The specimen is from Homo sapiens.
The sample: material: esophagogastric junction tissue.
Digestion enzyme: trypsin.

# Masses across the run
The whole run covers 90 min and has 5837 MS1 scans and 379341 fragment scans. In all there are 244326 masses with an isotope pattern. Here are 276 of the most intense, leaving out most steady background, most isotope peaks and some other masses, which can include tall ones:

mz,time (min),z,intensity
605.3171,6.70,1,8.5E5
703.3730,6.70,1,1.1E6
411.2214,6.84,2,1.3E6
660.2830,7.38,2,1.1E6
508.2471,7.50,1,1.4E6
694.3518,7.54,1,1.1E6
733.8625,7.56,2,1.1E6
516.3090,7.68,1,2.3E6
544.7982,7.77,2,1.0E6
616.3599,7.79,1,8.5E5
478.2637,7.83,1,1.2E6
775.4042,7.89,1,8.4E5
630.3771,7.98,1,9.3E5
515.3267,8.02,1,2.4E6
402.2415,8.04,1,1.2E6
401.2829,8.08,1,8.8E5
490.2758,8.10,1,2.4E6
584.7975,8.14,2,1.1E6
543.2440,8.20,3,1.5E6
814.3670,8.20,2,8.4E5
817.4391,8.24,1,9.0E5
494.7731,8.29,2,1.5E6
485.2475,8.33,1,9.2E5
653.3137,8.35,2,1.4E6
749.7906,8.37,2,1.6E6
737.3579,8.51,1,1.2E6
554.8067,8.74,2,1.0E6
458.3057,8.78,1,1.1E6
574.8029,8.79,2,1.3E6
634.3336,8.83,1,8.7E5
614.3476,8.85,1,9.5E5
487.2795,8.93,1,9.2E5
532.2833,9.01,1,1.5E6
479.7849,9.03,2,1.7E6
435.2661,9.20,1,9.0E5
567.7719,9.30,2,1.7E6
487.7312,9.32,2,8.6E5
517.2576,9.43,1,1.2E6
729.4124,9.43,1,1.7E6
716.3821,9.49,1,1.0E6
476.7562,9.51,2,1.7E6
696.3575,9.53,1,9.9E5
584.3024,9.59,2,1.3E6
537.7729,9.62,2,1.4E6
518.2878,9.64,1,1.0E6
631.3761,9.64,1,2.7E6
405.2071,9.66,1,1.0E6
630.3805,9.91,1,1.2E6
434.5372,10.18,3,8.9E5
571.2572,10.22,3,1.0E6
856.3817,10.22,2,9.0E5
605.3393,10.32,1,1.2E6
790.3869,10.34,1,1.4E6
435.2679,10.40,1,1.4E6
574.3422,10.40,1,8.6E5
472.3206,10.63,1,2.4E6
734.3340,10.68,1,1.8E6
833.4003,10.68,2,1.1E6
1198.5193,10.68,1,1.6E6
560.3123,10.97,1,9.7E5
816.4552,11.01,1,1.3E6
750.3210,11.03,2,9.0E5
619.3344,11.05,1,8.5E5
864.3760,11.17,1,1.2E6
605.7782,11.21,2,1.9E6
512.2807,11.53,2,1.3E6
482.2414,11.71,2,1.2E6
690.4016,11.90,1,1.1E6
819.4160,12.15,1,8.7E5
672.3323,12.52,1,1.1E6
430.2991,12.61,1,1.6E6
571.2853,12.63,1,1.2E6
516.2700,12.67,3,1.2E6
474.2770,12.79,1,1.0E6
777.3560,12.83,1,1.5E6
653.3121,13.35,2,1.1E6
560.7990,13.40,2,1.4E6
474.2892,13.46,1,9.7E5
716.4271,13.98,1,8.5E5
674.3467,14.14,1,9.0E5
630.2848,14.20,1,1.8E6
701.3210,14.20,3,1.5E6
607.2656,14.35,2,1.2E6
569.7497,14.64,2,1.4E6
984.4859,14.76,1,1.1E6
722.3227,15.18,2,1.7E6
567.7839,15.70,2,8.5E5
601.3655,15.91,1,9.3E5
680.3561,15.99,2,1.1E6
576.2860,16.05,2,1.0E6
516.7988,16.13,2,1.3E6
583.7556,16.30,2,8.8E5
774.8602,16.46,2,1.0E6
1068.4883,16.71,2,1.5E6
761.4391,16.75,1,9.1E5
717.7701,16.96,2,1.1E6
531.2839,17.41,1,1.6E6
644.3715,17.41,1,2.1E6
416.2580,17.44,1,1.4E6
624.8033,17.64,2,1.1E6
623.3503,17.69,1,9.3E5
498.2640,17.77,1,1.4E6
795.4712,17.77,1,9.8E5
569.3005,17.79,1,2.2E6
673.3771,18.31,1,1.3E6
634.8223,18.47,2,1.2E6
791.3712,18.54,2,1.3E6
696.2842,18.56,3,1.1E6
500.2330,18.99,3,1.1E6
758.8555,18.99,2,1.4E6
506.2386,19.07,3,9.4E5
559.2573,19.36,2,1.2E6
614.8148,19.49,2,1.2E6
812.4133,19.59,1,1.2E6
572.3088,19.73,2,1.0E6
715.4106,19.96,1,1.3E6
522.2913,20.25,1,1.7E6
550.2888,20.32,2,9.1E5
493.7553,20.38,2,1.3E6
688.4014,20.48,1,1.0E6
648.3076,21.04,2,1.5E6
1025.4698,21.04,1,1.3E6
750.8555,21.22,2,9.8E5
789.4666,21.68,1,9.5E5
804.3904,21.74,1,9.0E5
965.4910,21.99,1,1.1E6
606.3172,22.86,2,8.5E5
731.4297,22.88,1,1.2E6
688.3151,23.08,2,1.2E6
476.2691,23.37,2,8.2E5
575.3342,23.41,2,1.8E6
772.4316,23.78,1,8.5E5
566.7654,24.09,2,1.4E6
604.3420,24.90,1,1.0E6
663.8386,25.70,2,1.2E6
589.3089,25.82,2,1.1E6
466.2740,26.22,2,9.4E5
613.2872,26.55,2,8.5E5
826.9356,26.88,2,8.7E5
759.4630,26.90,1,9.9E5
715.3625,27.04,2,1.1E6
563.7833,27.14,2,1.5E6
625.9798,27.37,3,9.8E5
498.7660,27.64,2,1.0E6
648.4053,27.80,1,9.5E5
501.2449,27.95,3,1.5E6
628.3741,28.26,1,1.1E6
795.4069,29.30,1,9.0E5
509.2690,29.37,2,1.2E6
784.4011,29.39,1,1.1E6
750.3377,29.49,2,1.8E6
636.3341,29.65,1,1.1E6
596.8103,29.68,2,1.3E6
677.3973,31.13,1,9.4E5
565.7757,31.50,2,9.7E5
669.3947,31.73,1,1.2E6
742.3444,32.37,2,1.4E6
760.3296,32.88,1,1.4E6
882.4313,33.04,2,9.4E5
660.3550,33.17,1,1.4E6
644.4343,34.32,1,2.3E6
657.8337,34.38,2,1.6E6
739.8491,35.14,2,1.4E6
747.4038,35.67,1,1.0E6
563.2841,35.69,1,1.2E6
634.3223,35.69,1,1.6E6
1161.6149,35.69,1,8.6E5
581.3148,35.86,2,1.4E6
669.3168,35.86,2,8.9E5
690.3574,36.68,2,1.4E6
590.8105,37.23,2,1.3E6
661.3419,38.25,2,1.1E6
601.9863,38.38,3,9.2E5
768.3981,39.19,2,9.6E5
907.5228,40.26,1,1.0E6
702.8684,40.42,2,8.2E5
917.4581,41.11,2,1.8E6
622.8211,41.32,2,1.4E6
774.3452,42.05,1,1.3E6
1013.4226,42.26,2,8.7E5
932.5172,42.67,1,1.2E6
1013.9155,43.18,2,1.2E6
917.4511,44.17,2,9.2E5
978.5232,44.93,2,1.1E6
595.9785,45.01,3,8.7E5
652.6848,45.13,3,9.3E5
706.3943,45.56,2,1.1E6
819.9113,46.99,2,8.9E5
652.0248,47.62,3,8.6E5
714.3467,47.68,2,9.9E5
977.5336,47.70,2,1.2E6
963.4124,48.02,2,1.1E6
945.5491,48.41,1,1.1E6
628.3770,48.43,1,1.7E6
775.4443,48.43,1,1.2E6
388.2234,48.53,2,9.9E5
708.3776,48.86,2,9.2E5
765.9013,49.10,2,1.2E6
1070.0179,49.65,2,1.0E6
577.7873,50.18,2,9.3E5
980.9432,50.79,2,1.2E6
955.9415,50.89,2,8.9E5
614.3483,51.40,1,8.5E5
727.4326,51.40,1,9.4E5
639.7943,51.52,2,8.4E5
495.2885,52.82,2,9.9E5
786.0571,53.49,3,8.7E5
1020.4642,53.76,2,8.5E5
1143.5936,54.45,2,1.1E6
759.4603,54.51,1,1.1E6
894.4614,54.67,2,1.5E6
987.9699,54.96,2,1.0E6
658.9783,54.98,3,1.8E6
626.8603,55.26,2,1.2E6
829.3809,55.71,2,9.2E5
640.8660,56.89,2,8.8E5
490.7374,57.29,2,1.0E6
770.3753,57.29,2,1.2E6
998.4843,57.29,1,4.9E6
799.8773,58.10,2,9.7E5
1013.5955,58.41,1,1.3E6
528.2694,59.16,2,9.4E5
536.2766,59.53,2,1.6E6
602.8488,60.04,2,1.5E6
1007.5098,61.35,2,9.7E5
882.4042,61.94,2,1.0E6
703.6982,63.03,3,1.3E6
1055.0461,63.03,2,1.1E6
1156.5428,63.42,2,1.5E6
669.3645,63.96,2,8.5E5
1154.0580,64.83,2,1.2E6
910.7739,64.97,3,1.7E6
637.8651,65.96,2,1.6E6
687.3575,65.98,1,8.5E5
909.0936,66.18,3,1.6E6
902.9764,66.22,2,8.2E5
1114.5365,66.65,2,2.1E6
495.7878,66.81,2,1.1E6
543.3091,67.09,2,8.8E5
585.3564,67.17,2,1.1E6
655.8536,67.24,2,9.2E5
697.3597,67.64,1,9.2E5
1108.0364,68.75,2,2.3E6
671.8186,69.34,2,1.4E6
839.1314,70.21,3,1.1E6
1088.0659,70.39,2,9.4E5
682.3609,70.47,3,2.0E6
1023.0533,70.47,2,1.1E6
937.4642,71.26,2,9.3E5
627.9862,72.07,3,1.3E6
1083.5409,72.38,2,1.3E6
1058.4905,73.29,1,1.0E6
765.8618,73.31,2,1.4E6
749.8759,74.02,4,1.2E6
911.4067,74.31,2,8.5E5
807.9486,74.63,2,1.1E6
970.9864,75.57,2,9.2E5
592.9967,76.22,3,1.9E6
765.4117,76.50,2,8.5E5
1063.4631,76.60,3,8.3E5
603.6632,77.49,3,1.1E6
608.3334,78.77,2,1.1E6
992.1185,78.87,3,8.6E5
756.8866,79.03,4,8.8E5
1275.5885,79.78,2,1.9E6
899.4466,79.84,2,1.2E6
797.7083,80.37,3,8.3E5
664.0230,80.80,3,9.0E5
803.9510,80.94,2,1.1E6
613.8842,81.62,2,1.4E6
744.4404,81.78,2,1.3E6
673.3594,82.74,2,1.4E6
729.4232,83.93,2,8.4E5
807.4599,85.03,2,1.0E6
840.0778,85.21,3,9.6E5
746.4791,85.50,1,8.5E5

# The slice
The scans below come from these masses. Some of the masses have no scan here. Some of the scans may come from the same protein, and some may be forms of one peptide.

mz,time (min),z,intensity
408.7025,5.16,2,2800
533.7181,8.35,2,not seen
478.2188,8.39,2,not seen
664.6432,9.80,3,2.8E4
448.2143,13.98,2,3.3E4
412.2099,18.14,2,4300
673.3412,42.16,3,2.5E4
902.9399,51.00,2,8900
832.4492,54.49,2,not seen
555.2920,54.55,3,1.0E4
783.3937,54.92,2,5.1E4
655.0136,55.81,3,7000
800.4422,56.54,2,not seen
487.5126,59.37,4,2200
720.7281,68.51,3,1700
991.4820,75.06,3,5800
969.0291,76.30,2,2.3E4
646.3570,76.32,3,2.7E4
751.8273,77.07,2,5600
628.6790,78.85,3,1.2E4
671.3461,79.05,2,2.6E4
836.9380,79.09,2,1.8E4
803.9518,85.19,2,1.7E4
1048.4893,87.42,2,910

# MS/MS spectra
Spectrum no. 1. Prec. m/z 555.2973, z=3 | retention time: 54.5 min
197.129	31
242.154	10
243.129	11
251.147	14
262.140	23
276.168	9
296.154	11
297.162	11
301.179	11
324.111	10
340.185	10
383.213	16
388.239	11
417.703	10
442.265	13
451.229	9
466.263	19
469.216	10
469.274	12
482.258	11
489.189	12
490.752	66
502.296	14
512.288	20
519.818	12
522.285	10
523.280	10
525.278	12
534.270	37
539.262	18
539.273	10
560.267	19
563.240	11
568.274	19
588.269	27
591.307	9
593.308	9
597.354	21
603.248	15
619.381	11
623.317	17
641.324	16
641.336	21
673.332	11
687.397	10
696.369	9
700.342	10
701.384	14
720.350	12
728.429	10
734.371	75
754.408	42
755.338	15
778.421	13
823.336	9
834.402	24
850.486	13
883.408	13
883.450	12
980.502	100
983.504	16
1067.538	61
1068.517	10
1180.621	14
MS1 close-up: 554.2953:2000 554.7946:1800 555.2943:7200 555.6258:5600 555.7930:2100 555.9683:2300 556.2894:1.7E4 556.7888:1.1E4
Peptide call: EIAAVISPELEHLDK
Match probability: 99%
Peak assignments:
980.502: y8
490.752: y8 2+
1067.538: y9
754.408: y6
534.270: y9 2+
262.140: y2
597.354: b6
512.288: y4
466.263: b5-H2O
623.317: y5-H2O
641.324: y5
1180.621: y10
883.450: y7
243.129: b2
340.185: internal PEL

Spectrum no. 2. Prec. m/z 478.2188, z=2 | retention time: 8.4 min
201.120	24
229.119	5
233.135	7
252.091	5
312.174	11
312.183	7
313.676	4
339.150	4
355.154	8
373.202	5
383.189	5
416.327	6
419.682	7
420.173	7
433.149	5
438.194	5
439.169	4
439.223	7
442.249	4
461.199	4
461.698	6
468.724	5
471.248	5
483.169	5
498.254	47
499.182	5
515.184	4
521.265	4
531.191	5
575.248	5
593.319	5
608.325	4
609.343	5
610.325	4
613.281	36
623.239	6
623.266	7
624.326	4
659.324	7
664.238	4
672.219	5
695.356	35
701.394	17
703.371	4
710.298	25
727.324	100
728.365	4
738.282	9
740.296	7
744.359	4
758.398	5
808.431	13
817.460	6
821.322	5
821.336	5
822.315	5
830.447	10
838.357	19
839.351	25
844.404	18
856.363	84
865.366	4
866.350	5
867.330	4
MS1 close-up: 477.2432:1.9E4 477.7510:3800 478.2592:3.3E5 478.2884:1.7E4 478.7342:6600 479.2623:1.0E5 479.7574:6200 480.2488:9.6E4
Peptide call: VENDWHR
Match probability: 99%
Peak assignments:
727.324: y5
856.363: y6
498.254: y3
613.281: y4
710.298: y5-NH3
201.120: a2
838.357: y6-H2O
312.174: y2
420.173: y6-NH3 2+
419.682: y6-H2O 2+
229.119: b2
439.169: internal DWH

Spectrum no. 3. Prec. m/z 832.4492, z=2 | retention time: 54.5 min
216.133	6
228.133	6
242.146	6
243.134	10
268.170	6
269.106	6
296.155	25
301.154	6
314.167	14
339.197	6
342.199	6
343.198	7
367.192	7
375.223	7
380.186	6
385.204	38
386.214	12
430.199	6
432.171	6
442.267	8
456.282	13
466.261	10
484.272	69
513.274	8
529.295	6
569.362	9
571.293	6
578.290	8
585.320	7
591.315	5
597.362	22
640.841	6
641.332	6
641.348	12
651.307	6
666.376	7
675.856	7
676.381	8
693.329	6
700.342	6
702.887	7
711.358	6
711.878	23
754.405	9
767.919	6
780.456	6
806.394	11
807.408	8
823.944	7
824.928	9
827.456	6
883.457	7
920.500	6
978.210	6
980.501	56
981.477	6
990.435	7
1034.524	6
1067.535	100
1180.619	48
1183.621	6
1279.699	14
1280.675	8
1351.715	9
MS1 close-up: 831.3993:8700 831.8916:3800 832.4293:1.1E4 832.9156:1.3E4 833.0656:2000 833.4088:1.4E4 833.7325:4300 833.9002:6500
Same neutral mass as scan 1, in a different charge state and at about the same time. The peaks in common include scan 1's b2, b6, y5, y6, y7, y8, y9 and y10.
Peptide call: EIAAVISPELEHLDK
Match probability: 99%
Peak assignments:
1067.535: y9
484.272: b5
980.501: y8
1180.619: y10
385.204: b4
296.155: b3-H2O
597.362: b6
314.167: b3
1279.699: y11
456.282: a5
466.261: b5-H2O
243.134: b2
569.362: a6
754.405: y6
675.856: y12 2+
883.457: y7
375.223: y3
367.192: b4-H2O
823.944: parent-NH3 2+
666.376: b7-H2O
767.919: y14 2+
641.332: y5

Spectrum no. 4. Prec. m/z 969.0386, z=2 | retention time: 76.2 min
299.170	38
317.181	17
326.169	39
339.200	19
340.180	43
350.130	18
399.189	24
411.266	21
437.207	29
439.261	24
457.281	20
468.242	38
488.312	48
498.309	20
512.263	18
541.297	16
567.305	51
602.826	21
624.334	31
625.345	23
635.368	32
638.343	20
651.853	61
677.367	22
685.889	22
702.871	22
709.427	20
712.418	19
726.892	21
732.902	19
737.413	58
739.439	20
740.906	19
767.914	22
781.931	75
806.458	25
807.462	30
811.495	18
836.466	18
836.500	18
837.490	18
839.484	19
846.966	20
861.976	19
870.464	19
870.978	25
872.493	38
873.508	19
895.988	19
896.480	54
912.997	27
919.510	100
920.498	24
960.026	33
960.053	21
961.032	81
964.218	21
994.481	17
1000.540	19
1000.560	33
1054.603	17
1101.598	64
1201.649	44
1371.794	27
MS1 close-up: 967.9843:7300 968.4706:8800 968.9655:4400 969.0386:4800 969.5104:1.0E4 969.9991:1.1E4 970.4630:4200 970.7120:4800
Peptide call: VPELQGLVTEHVFLLDK
Match probability: 99%
Peak assignments:
919.510: y16 2+
781.931: b14 2+
1101.598: y9
651.853: b12 2+
737.413: b7
567.305: b5
488.312: y4
326.169: b3
468.242: internal PELQ
299.170: internal LQG
960.026: parent-H2O 2+
635.368: y5
624.334: b6
806.458: y14 2+
870.978: y15 2+
920.498: b9-NH3
439.261: b4
677.367: y12-NH3 2+
685.889: y12 2+
709.427: a7
740.906: y13-H2O 2+
895.988: b16 2+
861.976: y15-H2O 2+
1000.540: y8
836.500: b8

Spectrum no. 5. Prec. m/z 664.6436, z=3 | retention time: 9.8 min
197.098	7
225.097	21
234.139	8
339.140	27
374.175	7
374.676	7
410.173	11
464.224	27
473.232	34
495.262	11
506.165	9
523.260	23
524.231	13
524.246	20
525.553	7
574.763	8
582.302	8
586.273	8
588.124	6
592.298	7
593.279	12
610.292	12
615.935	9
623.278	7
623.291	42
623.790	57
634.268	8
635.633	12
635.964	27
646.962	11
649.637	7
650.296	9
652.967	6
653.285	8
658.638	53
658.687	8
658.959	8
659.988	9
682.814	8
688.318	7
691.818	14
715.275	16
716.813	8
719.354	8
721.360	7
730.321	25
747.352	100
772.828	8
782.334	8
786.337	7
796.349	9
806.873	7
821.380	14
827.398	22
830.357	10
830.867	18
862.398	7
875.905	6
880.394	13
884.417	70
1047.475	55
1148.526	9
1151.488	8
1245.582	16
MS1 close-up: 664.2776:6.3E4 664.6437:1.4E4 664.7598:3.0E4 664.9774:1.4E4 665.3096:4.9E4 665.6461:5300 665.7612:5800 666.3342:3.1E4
Peptide call: SHNASLHPTPEQC(+57.02)EAVSK
Match probability: 99%
Peak assignments:
747.352: b7
884.417: y16 2+
623.790: y11 2+ M+1
1047.475: y9
658.638: parent-H2O 3+
623.291: y11 2+
473.232: b9 2+
339.140: b3
464.224: b9-H2O 2+
730.321: b13 2+
827.398: y15 2+
225.097: b2
524.246: y9 2+
1245.582: y11
691.818: y12 2+
821.380: y7
610.292: b6
635.633: y17 3+
410.173: b4
830.357: b15 2+
1148.526: y10
650.296: b12 2+
682.814: y12-H2O 2+
582.302: a6
586.273: b11 2+
658.959: parent-NH3 3+
719.354: a7
574.763: y10 2+
786.337: b14-NH3 2+
374.175: b7 2+
875.905: y16-NH3 2+

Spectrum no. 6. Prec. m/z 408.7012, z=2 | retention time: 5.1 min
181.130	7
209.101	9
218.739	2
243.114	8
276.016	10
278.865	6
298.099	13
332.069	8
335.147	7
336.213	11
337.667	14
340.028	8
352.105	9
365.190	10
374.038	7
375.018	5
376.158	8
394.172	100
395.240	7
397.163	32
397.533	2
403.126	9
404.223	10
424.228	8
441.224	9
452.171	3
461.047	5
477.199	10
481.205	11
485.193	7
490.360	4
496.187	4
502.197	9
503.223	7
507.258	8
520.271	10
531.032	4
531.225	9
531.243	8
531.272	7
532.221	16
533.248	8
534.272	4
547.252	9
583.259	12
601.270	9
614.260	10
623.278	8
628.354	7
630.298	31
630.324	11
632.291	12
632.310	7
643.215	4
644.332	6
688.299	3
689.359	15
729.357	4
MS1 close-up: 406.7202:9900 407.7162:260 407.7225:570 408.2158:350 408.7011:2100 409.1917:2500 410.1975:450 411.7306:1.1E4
Peptide call: SVVHC(+57.02)SK
Match probability: 98%
Peak assignments:
394.172: y3
397.163: internal VHC(+57.02)
630.298: y5
583.259: b5
365.190: y6 2+
376.158: y3-H2O
531.243: y4
729.357: y6

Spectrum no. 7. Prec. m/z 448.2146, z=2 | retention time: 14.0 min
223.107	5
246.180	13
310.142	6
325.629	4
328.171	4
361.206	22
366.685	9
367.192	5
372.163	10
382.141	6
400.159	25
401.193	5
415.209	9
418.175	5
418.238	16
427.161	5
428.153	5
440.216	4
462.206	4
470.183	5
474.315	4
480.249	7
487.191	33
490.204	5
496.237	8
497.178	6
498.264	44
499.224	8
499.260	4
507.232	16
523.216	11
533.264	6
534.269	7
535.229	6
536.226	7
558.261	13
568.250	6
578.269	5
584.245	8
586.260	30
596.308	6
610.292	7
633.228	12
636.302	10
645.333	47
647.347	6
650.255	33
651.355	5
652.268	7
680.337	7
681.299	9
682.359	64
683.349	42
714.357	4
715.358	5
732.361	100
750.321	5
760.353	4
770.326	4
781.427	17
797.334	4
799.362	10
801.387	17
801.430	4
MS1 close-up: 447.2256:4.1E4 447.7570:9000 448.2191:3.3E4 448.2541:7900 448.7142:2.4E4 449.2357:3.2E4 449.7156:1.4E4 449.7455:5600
Peptide call: YSFHDVK
Match probability: 99%
Peak assignments:
732.361: y6
645.333: y5
498.264: y4
487.191: internal SFHD
650.255: b5
400.159: internal FHD
361.206: y3
507.232: a4
246.180: y2
372.163: internal SFH
366.685: y6 2+
499.224: internal FHDV
480.249: y4-H2O
535.229: b4
223.107: a2
714.357: y6-H2O
325.629: b5 2+

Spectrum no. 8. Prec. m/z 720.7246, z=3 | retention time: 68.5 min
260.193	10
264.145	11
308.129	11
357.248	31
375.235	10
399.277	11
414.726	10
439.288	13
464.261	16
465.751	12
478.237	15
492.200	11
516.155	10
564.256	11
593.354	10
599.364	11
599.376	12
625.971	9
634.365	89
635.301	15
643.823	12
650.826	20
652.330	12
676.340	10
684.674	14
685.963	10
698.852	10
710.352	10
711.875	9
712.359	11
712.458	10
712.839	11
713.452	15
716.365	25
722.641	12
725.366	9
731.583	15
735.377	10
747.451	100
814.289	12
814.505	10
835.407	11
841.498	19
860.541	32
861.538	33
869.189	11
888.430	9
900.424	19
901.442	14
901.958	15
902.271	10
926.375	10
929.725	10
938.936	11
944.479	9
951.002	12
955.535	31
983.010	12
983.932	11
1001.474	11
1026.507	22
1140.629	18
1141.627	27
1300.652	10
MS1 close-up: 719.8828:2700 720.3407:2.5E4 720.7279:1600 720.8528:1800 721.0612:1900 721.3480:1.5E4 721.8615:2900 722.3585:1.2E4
Peptide call: AIHAAAVLLC(+57.02)GQNELLEPLK
Match probability: 99%
Peak assignments:
747.451: b8
634.365: b7
861.538: b9 M+1
860.541: b9
357.248: y3
955.535: y8
716.365: b14-NH3 2+
650.826: y11 2+
841.498: y7
1140.629: y10
464.261: b5
951.002: b18 2+
599.376: y5
712.458: y6
260.193: y2
1300.652: y11
698.852: y12-NH3 2+

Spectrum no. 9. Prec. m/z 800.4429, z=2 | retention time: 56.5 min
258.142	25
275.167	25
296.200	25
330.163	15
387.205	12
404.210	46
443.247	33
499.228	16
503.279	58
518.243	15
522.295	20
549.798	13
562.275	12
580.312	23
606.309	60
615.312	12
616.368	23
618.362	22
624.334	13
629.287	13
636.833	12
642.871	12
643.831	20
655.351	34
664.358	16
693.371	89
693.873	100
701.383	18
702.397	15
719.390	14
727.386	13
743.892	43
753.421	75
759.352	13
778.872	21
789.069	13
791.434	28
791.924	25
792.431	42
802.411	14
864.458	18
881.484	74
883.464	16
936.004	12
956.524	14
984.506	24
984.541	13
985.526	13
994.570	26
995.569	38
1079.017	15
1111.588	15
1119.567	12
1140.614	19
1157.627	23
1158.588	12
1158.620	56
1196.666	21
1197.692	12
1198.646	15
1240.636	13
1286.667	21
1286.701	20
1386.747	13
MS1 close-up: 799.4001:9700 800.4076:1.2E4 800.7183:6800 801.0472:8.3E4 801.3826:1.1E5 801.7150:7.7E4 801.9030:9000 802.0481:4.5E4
Peptide call: ITVEYLQHIVEQK
Match probability: 99%
Peak assignments:
693.873: y11 2+ M+1
693.371: y11 2+
753.421: y6
881.484: y7
606.309: b5
503.279: y4
404.210: y3
743.892: y12 2+
792.431: parent-NH3 2+ M+1
443.247: b4
791.434: parent-H2O 2+
994.570: y8
258.142: y2-NH3
275.167: y2
296.200: b3-H2O
791.924: parent-NH3 2+
984.506: b8
1157.627: y9
616.368: y5
1196.666: b10
1286.667: y10
643.831: y10 2+
1140.614: y9-NH3
864.458: y7-NH3
701.383: b6-H2O
330.163: internal TVE
719.390: b6
727.386: b12 2+

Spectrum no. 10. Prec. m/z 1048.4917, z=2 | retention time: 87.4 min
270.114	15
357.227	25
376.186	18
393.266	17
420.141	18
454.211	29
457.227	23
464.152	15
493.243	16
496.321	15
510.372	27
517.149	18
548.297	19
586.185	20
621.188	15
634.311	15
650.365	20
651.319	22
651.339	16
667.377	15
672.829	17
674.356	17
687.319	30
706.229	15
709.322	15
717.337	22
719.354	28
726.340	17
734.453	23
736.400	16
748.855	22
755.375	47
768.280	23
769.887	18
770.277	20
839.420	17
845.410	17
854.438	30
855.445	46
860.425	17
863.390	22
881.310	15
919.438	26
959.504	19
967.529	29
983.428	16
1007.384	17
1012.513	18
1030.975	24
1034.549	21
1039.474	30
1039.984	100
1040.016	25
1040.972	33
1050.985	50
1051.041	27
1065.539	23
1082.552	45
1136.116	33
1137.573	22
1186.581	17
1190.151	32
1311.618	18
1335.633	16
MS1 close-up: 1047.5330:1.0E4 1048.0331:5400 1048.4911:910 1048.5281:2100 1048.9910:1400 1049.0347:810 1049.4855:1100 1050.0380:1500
Peptide call: QMC(+57.02)NSFFVDLVSTIC(+57.02)FK
Match probability: 90%
Peak assignments:
755.375: y6
1082.552: y9
854.438: y7
1039.474: parent-H2O 2+
454.211: y3
967.529: y8
768.280: b6
651.319: y5-NH3
517.149: b4-NH3
420.141: b3

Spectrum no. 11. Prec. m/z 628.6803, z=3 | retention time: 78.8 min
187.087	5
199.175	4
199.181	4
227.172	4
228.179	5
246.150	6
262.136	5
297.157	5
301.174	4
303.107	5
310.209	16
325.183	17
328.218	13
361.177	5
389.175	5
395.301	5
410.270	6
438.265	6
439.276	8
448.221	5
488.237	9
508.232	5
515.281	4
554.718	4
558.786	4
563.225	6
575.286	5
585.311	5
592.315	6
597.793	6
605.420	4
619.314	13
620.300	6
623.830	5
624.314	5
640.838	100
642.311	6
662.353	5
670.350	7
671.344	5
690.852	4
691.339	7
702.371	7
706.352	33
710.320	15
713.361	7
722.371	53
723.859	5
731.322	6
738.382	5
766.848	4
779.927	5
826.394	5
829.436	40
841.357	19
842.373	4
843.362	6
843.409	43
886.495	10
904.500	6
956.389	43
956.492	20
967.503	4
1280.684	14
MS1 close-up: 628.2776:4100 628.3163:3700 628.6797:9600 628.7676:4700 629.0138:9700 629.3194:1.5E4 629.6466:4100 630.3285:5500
Peptide call: ILTIYPQVLHSLMEAR
Match probability: 99%
Peak assignments:
640.838: y11 2+
722.371: y12 2+
843.409: y7
829.436: y14 2+
706.352: y6
956.492: y8
325.183: internal PQV
310.209: b3-H2O
1280.684: y11
328.218: b3
619.314: y5
713.361: y12-H2O 2+
438.265: internal PQVL
592.315: y10 2+
227.172: b2
199.181: a2

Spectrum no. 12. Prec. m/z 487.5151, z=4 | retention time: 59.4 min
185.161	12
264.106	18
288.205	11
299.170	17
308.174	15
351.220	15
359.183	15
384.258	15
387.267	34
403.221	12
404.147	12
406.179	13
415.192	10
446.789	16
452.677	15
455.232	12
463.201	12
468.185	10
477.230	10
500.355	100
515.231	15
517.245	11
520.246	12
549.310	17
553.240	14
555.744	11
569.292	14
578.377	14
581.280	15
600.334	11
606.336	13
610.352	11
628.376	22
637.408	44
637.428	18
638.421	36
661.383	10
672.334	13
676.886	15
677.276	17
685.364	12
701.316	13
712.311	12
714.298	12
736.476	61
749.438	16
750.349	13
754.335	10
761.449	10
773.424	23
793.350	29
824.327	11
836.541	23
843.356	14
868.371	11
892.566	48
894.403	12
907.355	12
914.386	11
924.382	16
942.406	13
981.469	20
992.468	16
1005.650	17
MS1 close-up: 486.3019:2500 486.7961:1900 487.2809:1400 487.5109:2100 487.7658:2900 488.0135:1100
Peptide call: MLGHSADETIGVVHLVLR
Match probability: 99%
Peak assignments:
500.355: y4
736.476: y6
892.566: y8
637.408: y5
387.267: y3
1005.650: y9
549.310: y15 3+
924.382: b9-H2O
446.789: y8 2+
308.174: internal LGH
942.406: b9
712.311: b7
288.205: y2

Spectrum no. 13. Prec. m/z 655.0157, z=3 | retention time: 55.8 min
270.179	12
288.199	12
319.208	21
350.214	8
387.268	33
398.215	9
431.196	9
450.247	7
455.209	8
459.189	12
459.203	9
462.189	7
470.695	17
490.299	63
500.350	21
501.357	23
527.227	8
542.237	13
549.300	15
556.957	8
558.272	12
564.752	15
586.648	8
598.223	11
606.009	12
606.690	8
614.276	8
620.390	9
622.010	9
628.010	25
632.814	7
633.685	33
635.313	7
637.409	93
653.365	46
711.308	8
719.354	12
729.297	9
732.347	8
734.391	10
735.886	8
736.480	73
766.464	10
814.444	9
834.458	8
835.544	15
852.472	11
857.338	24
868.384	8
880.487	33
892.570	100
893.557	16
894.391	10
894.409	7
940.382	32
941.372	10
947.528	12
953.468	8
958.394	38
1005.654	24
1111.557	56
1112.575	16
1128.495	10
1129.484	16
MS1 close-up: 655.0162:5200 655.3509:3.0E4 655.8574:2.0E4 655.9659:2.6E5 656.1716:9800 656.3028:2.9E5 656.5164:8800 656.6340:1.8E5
Compared with scan 12, the neutral mass is about 15.99 Da heavier. Shared peaks include scan 12's y2, y3, y4, y5, y6, y8, y9 and y15 3+. Moved by the same mass: that scan's b9 to 958.394.
Peptide call: M(+15.99)LGHSADETIGVVHLVLR
Match probability: 99%
Peak assignments:
892.570: y8
637.409: y5
736.480: y6
958.394: b9
633.685: parent-CH4SO 3+
387.268: y3
940.382: b9-H2O
1005.654: y9
857.338: b8
319.208: y5 2+
500.350: y4
470.695: b9-H2O 2+
835.544: y7
549.300: y15 3+
564.752: b11 2+
542.237: b5
288.199: y2
606.009: y17 3+
894.391: b9-CH4SO
1128.495: b11
459.203: internal DETI
620.390: y5-NH3
814.444: y15-H2O 2+
455.209: b4
350.214: internal VHL
732.347: b14 2+
527.227: b10-H2O 2+
614.276: b12 2+
Probable second peptide in the scan: VVAC(+57.02)NLYPFVK [z=2] - b3 270.179, y4 490.299, y5 653.365, y7 880.487, y9 1111.557

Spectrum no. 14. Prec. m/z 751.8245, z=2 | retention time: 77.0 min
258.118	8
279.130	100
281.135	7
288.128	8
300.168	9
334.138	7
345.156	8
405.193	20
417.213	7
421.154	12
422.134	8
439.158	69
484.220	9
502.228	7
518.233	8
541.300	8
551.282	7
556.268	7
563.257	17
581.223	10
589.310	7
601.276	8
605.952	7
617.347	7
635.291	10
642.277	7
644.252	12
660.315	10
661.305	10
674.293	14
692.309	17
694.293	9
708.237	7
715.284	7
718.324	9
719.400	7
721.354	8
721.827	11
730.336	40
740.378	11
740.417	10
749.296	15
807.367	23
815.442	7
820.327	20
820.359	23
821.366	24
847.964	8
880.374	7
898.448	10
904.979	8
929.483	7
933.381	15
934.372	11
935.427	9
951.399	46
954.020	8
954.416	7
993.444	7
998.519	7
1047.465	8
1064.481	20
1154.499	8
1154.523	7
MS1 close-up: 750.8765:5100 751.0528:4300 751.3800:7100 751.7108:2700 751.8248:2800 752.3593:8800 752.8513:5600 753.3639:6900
Peptide call: AWFASEQMIC(+57.02)PY
Match probability: 99%
Peak assignments:
279.130: y2
439.158: y3
951.399: b8
821.366: b7 M+1
820.359: b7
1064.481: b9
405.193: b3
692.309: b6
563.257: b5
933.381: b8-H2O
674.293: b6-H2O
421.154: y3-H2O
934.372: b8-NH3
1047.465: b9-NH3
502.228: internal EQMI

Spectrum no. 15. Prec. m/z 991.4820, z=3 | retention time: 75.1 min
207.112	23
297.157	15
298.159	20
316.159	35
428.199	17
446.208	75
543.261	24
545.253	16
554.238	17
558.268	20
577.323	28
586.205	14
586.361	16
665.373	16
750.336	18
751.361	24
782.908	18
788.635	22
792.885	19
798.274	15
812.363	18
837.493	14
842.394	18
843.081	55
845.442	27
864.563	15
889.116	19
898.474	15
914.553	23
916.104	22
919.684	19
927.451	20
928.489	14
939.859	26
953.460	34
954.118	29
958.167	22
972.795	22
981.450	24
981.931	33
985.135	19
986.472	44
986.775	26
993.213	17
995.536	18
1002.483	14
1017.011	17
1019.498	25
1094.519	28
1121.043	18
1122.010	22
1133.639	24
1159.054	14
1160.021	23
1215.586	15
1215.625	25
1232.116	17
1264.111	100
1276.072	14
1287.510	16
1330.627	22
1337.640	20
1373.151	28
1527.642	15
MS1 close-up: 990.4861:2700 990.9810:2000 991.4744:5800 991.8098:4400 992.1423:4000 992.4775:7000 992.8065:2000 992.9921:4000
Peptide call: NLSMPLELIC(+57.02)SDEHM(+15.99)QGSGSLAQAVIR
Match probability: 90%
Peak assignments:
1264.111: y23 2+
446.208: b4
1373.151: y25 2+
1094.519: y20 2+
543.261: b5
981.450: y18 2+
914.553: y9
1232.116: y23-CH4SO 2+
428.199: b4-H2O
586.361: y5
297.157: b3-H2O
898.474: b8
1215.586: y22 2+
1159.054: y21 2+

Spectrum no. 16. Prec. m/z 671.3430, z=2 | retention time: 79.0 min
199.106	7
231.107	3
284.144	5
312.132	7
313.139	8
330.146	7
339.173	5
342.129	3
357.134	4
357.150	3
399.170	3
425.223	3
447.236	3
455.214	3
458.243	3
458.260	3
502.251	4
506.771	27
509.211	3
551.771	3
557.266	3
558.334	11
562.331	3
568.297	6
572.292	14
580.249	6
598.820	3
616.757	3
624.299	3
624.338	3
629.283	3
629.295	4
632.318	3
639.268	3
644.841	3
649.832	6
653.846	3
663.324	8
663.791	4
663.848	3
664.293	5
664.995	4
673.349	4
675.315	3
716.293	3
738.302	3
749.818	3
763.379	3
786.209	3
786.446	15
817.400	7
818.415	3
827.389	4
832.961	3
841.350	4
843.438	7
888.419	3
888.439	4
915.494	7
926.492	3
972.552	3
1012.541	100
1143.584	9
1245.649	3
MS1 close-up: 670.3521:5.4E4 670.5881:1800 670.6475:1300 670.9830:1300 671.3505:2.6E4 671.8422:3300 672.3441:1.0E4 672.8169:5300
Peptide call: PTMPEDLLAQAR
Match probability: 80%
Peak assignments:
1012.541: y9
506.771: y9 2+
786.446: y7
572.292: y10 2+
558.334: y5
1143.584: y10
330.146: b3
312.132: b3-H2O
199.106: b2
915.494: y8
568.297: internal PEDLL
342.129: internal PED
455.214: internal PEDL
458.243: y8 2+

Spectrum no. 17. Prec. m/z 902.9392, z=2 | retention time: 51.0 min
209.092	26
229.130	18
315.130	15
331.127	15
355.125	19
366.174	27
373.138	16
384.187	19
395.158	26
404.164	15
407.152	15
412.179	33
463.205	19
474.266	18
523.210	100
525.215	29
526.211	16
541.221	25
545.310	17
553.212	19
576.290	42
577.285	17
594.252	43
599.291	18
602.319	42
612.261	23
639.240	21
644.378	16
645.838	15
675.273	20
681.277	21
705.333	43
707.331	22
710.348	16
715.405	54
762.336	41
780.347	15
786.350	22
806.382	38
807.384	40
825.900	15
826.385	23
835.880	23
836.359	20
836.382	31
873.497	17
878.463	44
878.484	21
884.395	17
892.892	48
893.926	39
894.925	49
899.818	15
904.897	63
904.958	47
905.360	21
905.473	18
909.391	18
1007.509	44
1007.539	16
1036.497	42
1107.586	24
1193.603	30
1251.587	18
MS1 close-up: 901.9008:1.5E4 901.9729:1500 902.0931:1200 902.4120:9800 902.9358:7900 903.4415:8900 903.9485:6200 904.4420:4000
Peptide call: EPANEASVEYLQEVAR
Match probability: 99%
Peak assignments:
523.210: b5-H2O
715.405: y6
1007.509: y8
878.463: y7
594.252: b6-H2O
602.319: y5
893.926: parent-H2O 2+
412.179: b4
1193.603: y10
395.158: b4-NH3
209.092: b2-H2O
541.221: b5
612.261: b6
681.277: b7-H2O
384.187: a4
909.391: b9-H2O
229.130: y2-NH3
474.266: y4
780.347: b8-H2O
315.130: internal ANE

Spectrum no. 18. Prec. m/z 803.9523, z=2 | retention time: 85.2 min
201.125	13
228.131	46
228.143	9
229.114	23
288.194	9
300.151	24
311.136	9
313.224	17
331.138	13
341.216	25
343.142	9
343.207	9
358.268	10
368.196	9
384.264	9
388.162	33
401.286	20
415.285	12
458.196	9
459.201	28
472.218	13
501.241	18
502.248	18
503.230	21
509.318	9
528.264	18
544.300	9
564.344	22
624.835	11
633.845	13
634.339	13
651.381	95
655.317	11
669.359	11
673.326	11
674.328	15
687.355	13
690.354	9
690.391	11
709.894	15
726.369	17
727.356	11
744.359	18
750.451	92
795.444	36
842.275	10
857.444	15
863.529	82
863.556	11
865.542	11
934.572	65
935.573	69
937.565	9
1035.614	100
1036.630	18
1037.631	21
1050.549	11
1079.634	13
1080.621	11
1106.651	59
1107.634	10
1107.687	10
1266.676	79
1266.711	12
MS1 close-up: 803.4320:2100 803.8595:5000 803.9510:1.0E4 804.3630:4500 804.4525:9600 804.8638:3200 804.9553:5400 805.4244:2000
Peptide call: GLGLC(+57.02)ATALVSYLIR
Match probability: 99%
Peak assignments:
1035.614: y9
651.381: y5
750.451: y6
863.529: y7
1266.676: y11
935.573: y8 M+1
934.572: y8
1106.651: y10
228.131: b3
795.444: parent-NH3 2+
341.216: b4
564.344: y4
401.286: y3
744.359: b8
501.241: b5
313.224: a4
726.369: b8-H2O
709.894: y13-H2O 2+
857.444: b9
634.339: y5-NH3
331.138: internal GLC(+57.02)
633.845: y11 2+
655.317: b7-H2O
624.835: y11-H2O 2+
690.391: y12 2+
673.326: b7
509.318: y9-H2O 2+
384.264: y3-NH3

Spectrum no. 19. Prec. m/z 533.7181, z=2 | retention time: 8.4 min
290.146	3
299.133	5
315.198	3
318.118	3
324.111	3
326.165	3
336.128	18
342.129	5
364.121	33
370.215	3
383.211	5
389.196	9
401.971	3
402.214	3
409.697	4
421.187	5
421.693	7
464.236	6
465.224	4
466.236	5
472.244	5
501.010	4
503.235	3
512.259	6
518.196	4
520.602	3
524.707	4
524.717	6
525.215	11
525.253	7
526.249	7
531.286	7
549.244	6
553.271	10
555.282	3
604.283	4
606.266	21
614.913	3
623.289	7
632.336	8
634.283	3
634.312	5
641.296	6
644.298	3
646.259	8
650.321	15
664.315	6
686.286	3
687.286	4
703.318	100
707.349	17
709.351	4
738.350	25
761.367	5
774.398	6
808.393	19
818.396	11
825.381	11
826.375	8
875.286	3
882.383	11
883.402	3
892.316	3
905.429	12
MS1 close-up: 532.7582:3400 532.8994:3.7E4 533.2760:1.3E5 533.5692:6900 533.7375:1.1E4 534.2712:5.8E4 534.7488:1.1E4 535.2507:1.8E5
Peptide call: (-17.03)-QDHPGQMDR
Match probability: 99%
Peak assignments:
703.318: y6
364.121: b3
606.266: y5
336.128: a3
525.215: parent-NH3 2+
646.259: b6
524.717: parent-H2O 2+
549.244: y4
421.187: y3
518.196: b5
290.146: y2
686.286: y6-NH3
875.286: b8-NH3
892.316: b8
Probable second peptide in the scan: EETGPSYQR [z=2] - y4 553.271, y5 650.321, y6 707.349, y7 808.393

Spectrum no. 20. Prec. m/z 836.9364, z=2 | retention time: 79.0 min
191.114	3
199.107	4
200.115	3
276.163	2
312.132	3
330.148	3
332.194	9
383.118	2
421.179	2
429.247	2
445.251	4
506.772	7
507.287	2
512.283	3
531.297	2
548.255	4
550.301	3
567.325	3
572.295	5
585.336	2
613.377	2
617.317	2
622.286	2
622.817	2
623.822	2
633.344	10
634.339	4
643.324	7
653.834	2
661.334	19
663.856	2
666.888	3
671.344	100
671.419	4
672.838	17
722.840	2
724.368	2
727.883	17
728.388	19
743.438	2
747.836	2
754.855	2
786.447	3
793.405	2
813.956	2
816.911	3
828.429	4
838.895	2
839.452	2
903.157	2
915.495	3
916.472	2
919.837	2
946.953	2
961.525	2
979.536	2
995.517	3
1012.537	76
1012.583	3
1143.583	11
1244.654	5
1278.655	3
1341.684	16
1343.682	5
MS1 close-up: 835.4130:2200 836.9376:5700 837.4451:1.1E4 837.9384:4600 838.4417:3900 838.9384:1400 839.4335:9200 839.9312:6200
Peptide call: AFLPTMPEDLLAQAR
Match probability: 99%
Peak assignments:
671.344: y12 2+
1012.537: y9
661.334: b6
728.388: y13 2+ M+1
727.883: y13 2+
1341.684: y12
1143.583: y10
633.344: a6
332.194: b3
643.324: b6-H2O
506.772: y9 2+
572.295: y10 2+
828.429: parent-NH3 2+
199.107: internal PT
671.419: y6
445.251: y4
330.148: internal PTM
915.495: y8
191.114: a2
786.447: y7
512.283: b5-H2O
995.517: y9-NH3
429.247: b4
622.817: y11 2+

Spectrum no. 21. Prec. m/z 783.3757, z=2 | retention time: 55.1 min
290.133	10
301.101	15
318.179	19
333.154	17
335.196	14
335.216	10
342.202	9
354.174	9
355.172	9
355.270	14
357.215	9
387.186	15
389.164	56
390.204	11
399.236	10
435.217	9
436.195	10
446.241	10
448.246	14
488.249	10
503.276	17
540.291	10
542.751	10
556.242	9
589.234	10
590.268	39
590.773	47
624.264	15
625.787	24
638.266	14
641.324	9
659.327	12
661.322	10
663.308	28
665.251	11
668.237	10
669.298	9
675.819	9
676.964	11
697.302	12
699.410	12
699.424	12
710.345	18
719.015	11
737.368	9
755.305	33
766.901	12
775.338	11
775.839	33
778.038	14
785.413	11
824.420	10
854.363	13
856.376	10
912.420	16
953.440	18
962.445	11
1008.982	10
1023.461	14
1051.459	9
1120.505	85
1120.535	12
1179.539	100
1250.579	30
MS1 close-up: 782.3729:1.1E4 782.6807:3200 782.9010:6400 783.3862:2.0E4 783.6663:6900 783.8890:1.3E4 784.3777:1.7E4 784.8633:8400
Peptide call: FGIQPC(+57.02)SIC(+57.02)LGDAK
Match probability: 90%
Peak assignments:
1120.505: y10
663.308: y6
318.179: b3
503.276: y5
1023.461: y9
390.204: y4
446.241: b4

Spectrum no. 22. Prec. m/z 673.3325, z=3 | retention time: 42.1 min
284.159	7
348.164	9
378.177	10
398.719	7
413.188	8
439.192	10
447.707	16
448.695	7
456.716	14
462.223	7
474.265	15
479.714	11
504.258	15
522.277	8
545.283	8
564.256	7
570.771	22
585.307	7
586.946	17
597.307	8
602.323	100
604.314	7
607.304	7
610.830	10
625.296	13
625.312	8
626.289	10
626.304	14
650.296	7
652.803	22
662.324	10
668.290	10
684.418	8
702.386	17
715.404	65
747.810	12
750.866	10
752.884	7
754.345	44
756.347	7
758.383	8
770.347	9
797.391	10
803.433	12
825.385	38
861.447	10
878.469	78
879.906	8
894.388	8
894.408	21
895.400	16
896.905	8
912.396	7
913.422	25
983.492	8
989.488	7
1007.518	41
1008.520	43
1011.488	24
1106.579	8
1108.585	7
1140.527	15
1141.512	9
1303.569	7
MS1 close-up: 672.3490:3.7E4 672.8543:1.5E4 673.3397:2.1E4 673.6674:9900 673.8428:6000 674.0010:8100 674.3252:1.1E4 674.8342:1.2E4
Compared with scan 17, the neutral mass is about 213.11 Da heavier. Shared peaks include scan 17's y4, y5, y6, y7 and y8. Moved by the same mass: that scan's b5 to 754.345 (b7 here), b6 to 825.385 (b8 here).
Peptide call: GREPANEASVEYLQEVAR
Match probability: 99%
Peak assignments:
602.323: y5
878.469: y7
715.404: y6
754.345: b7
1008.520: y8 M+1
1007.518: y8
825.385: b8
913.422: b17-H2O 2+
1011.488: b10
570.771: b11 2+
894.408: b9-H2O
895.400: b9-NH3
447.707: b9-H2O 2+
504.258: y8 2+
474.265: y4
1140.527: b11
456.716: b9 2+
797.391: a8
861.447: y7-NH3
983.492: a10
625.312: b6
413.188: b8 2+
1106.579: y9
545.283: y9-NH3 2+
597.307: y10 2+
585.307: y5-NH3
1303.569: b12
989.488: y8-H2O
607.304: b6-H2O

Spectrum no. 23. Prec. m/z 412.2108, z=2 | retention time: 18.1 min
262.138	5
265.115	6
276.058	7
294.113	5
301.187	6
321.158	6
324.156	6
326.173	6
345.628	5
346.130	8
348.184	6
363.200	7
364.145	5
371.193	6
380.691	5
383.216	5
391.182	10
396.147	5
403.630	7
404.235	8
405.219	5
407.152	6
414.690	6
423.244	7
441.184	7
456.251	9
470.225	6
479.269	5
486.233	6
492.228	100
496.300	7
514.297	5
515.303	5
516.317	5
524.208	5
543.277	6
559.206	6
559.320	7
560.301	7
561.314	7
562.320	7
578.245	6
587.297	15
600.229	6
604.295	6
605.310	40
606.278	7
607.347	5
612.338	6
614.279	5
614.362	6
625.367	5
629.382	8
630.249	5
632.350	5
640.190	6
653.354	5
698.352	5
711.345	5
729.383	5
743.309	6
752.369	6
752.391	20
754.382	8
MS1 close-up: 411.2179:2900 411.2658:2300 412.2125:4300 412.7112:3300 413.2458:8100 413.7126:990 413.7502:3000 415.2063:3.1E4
Peptide call: AFITEDK
Match probability: 95%
Peak assignments:
492.228: y4
605.310: y5
752.391: y6
587.297: y5-H2O
391.182: y3
262.138: y2

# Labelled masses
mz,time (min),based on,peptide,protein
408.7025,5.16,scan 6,SVVHC(+57.02)SK,RNF213
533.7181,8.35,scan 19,(-17.03)-QDHPGQMDR,RNF213
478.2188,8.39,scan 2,VENDWHR,RNF213
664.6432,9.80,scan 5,SHNASLHPTPEQC(+57.02)EAVSK,RNF213
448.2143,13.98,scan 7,YSFHDVK,RNF213
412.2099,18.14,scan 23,AFITEDK,RNF213
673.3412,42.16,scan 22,GREPANEASVEYLQEVAR,RNF213
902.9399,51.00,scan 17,EPANEASVEYLQEVAR,RNF213
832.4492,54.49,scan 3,EIAAVISPELEHLDK,RNF213
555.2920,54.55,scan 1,EIAAVISPELEHLDK,RNF213
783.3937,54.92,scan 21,FGIQPC(+57.02)SIC(+57.02)LGDAK,RNF213
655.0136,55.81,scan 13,M(+15.99)LGHSADETIGVVHLVLR,RNF213
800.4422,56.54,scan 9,ITVEYLQHIVEQK,RNF213
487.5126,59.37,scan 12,MLGHSADETIGVVHLVLR,RNF213
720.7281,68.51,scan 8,AIHAAAVLLC(+57.02)GQNELLEPLK,RNF213
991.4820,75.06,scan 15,NLSMPLELIC(+57.02)SDEHM(+15.99)QGSGSLAQAVIR,RNF213
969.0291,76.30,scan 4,VPELQGLVTEHVFLLDK,RNF213
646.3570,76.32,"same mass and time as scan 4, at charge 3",VPELQGLVTEHVFLLDK,RNF213
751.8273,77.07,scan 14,AWFASEQMIC(+57.02)PY,RNF213
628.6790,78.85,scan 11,ILTIYPQVLHSLMEAR,RNF213
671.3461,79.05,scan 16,PTMPEDLLAQAR (uncertain),"RNF213, if the peptide is right"
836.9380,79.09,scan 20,AFLPTMPEDLLAQAR,RNF213
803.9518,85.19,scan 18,GLGLC(+57.02)ATALVSYLIR,RNF213
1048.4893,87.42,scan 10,QMC(+57.02)NSFFVDLVSTIC(+57.02)FK,RNF213

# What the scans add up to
- Scans 1, 2, 3, 4, 5, 6, 7, 8, 9, 10, 11, 12, 13, 14, 15, 17, 18, 19, 20, 21, 22 and 23: 20 peptides of E3 ubiquitin-protein ligase RNF213 (RNF213, Q63HN8). These scans cover residues 3831-3846, 3888-3914, 3941-3957, 3992-4005, 4023-4034, 4063-4079, 4141-4147, 4161-4167, 4214-4231, 4270-4276, 4318-4326, 4385-4402, 4447-4466, 4478-4492, 4630-4647, 4680-4694, 4733-4739, 4747-4759 and 4875-4889 of its 5207 residues. Scan 16 may belong here too.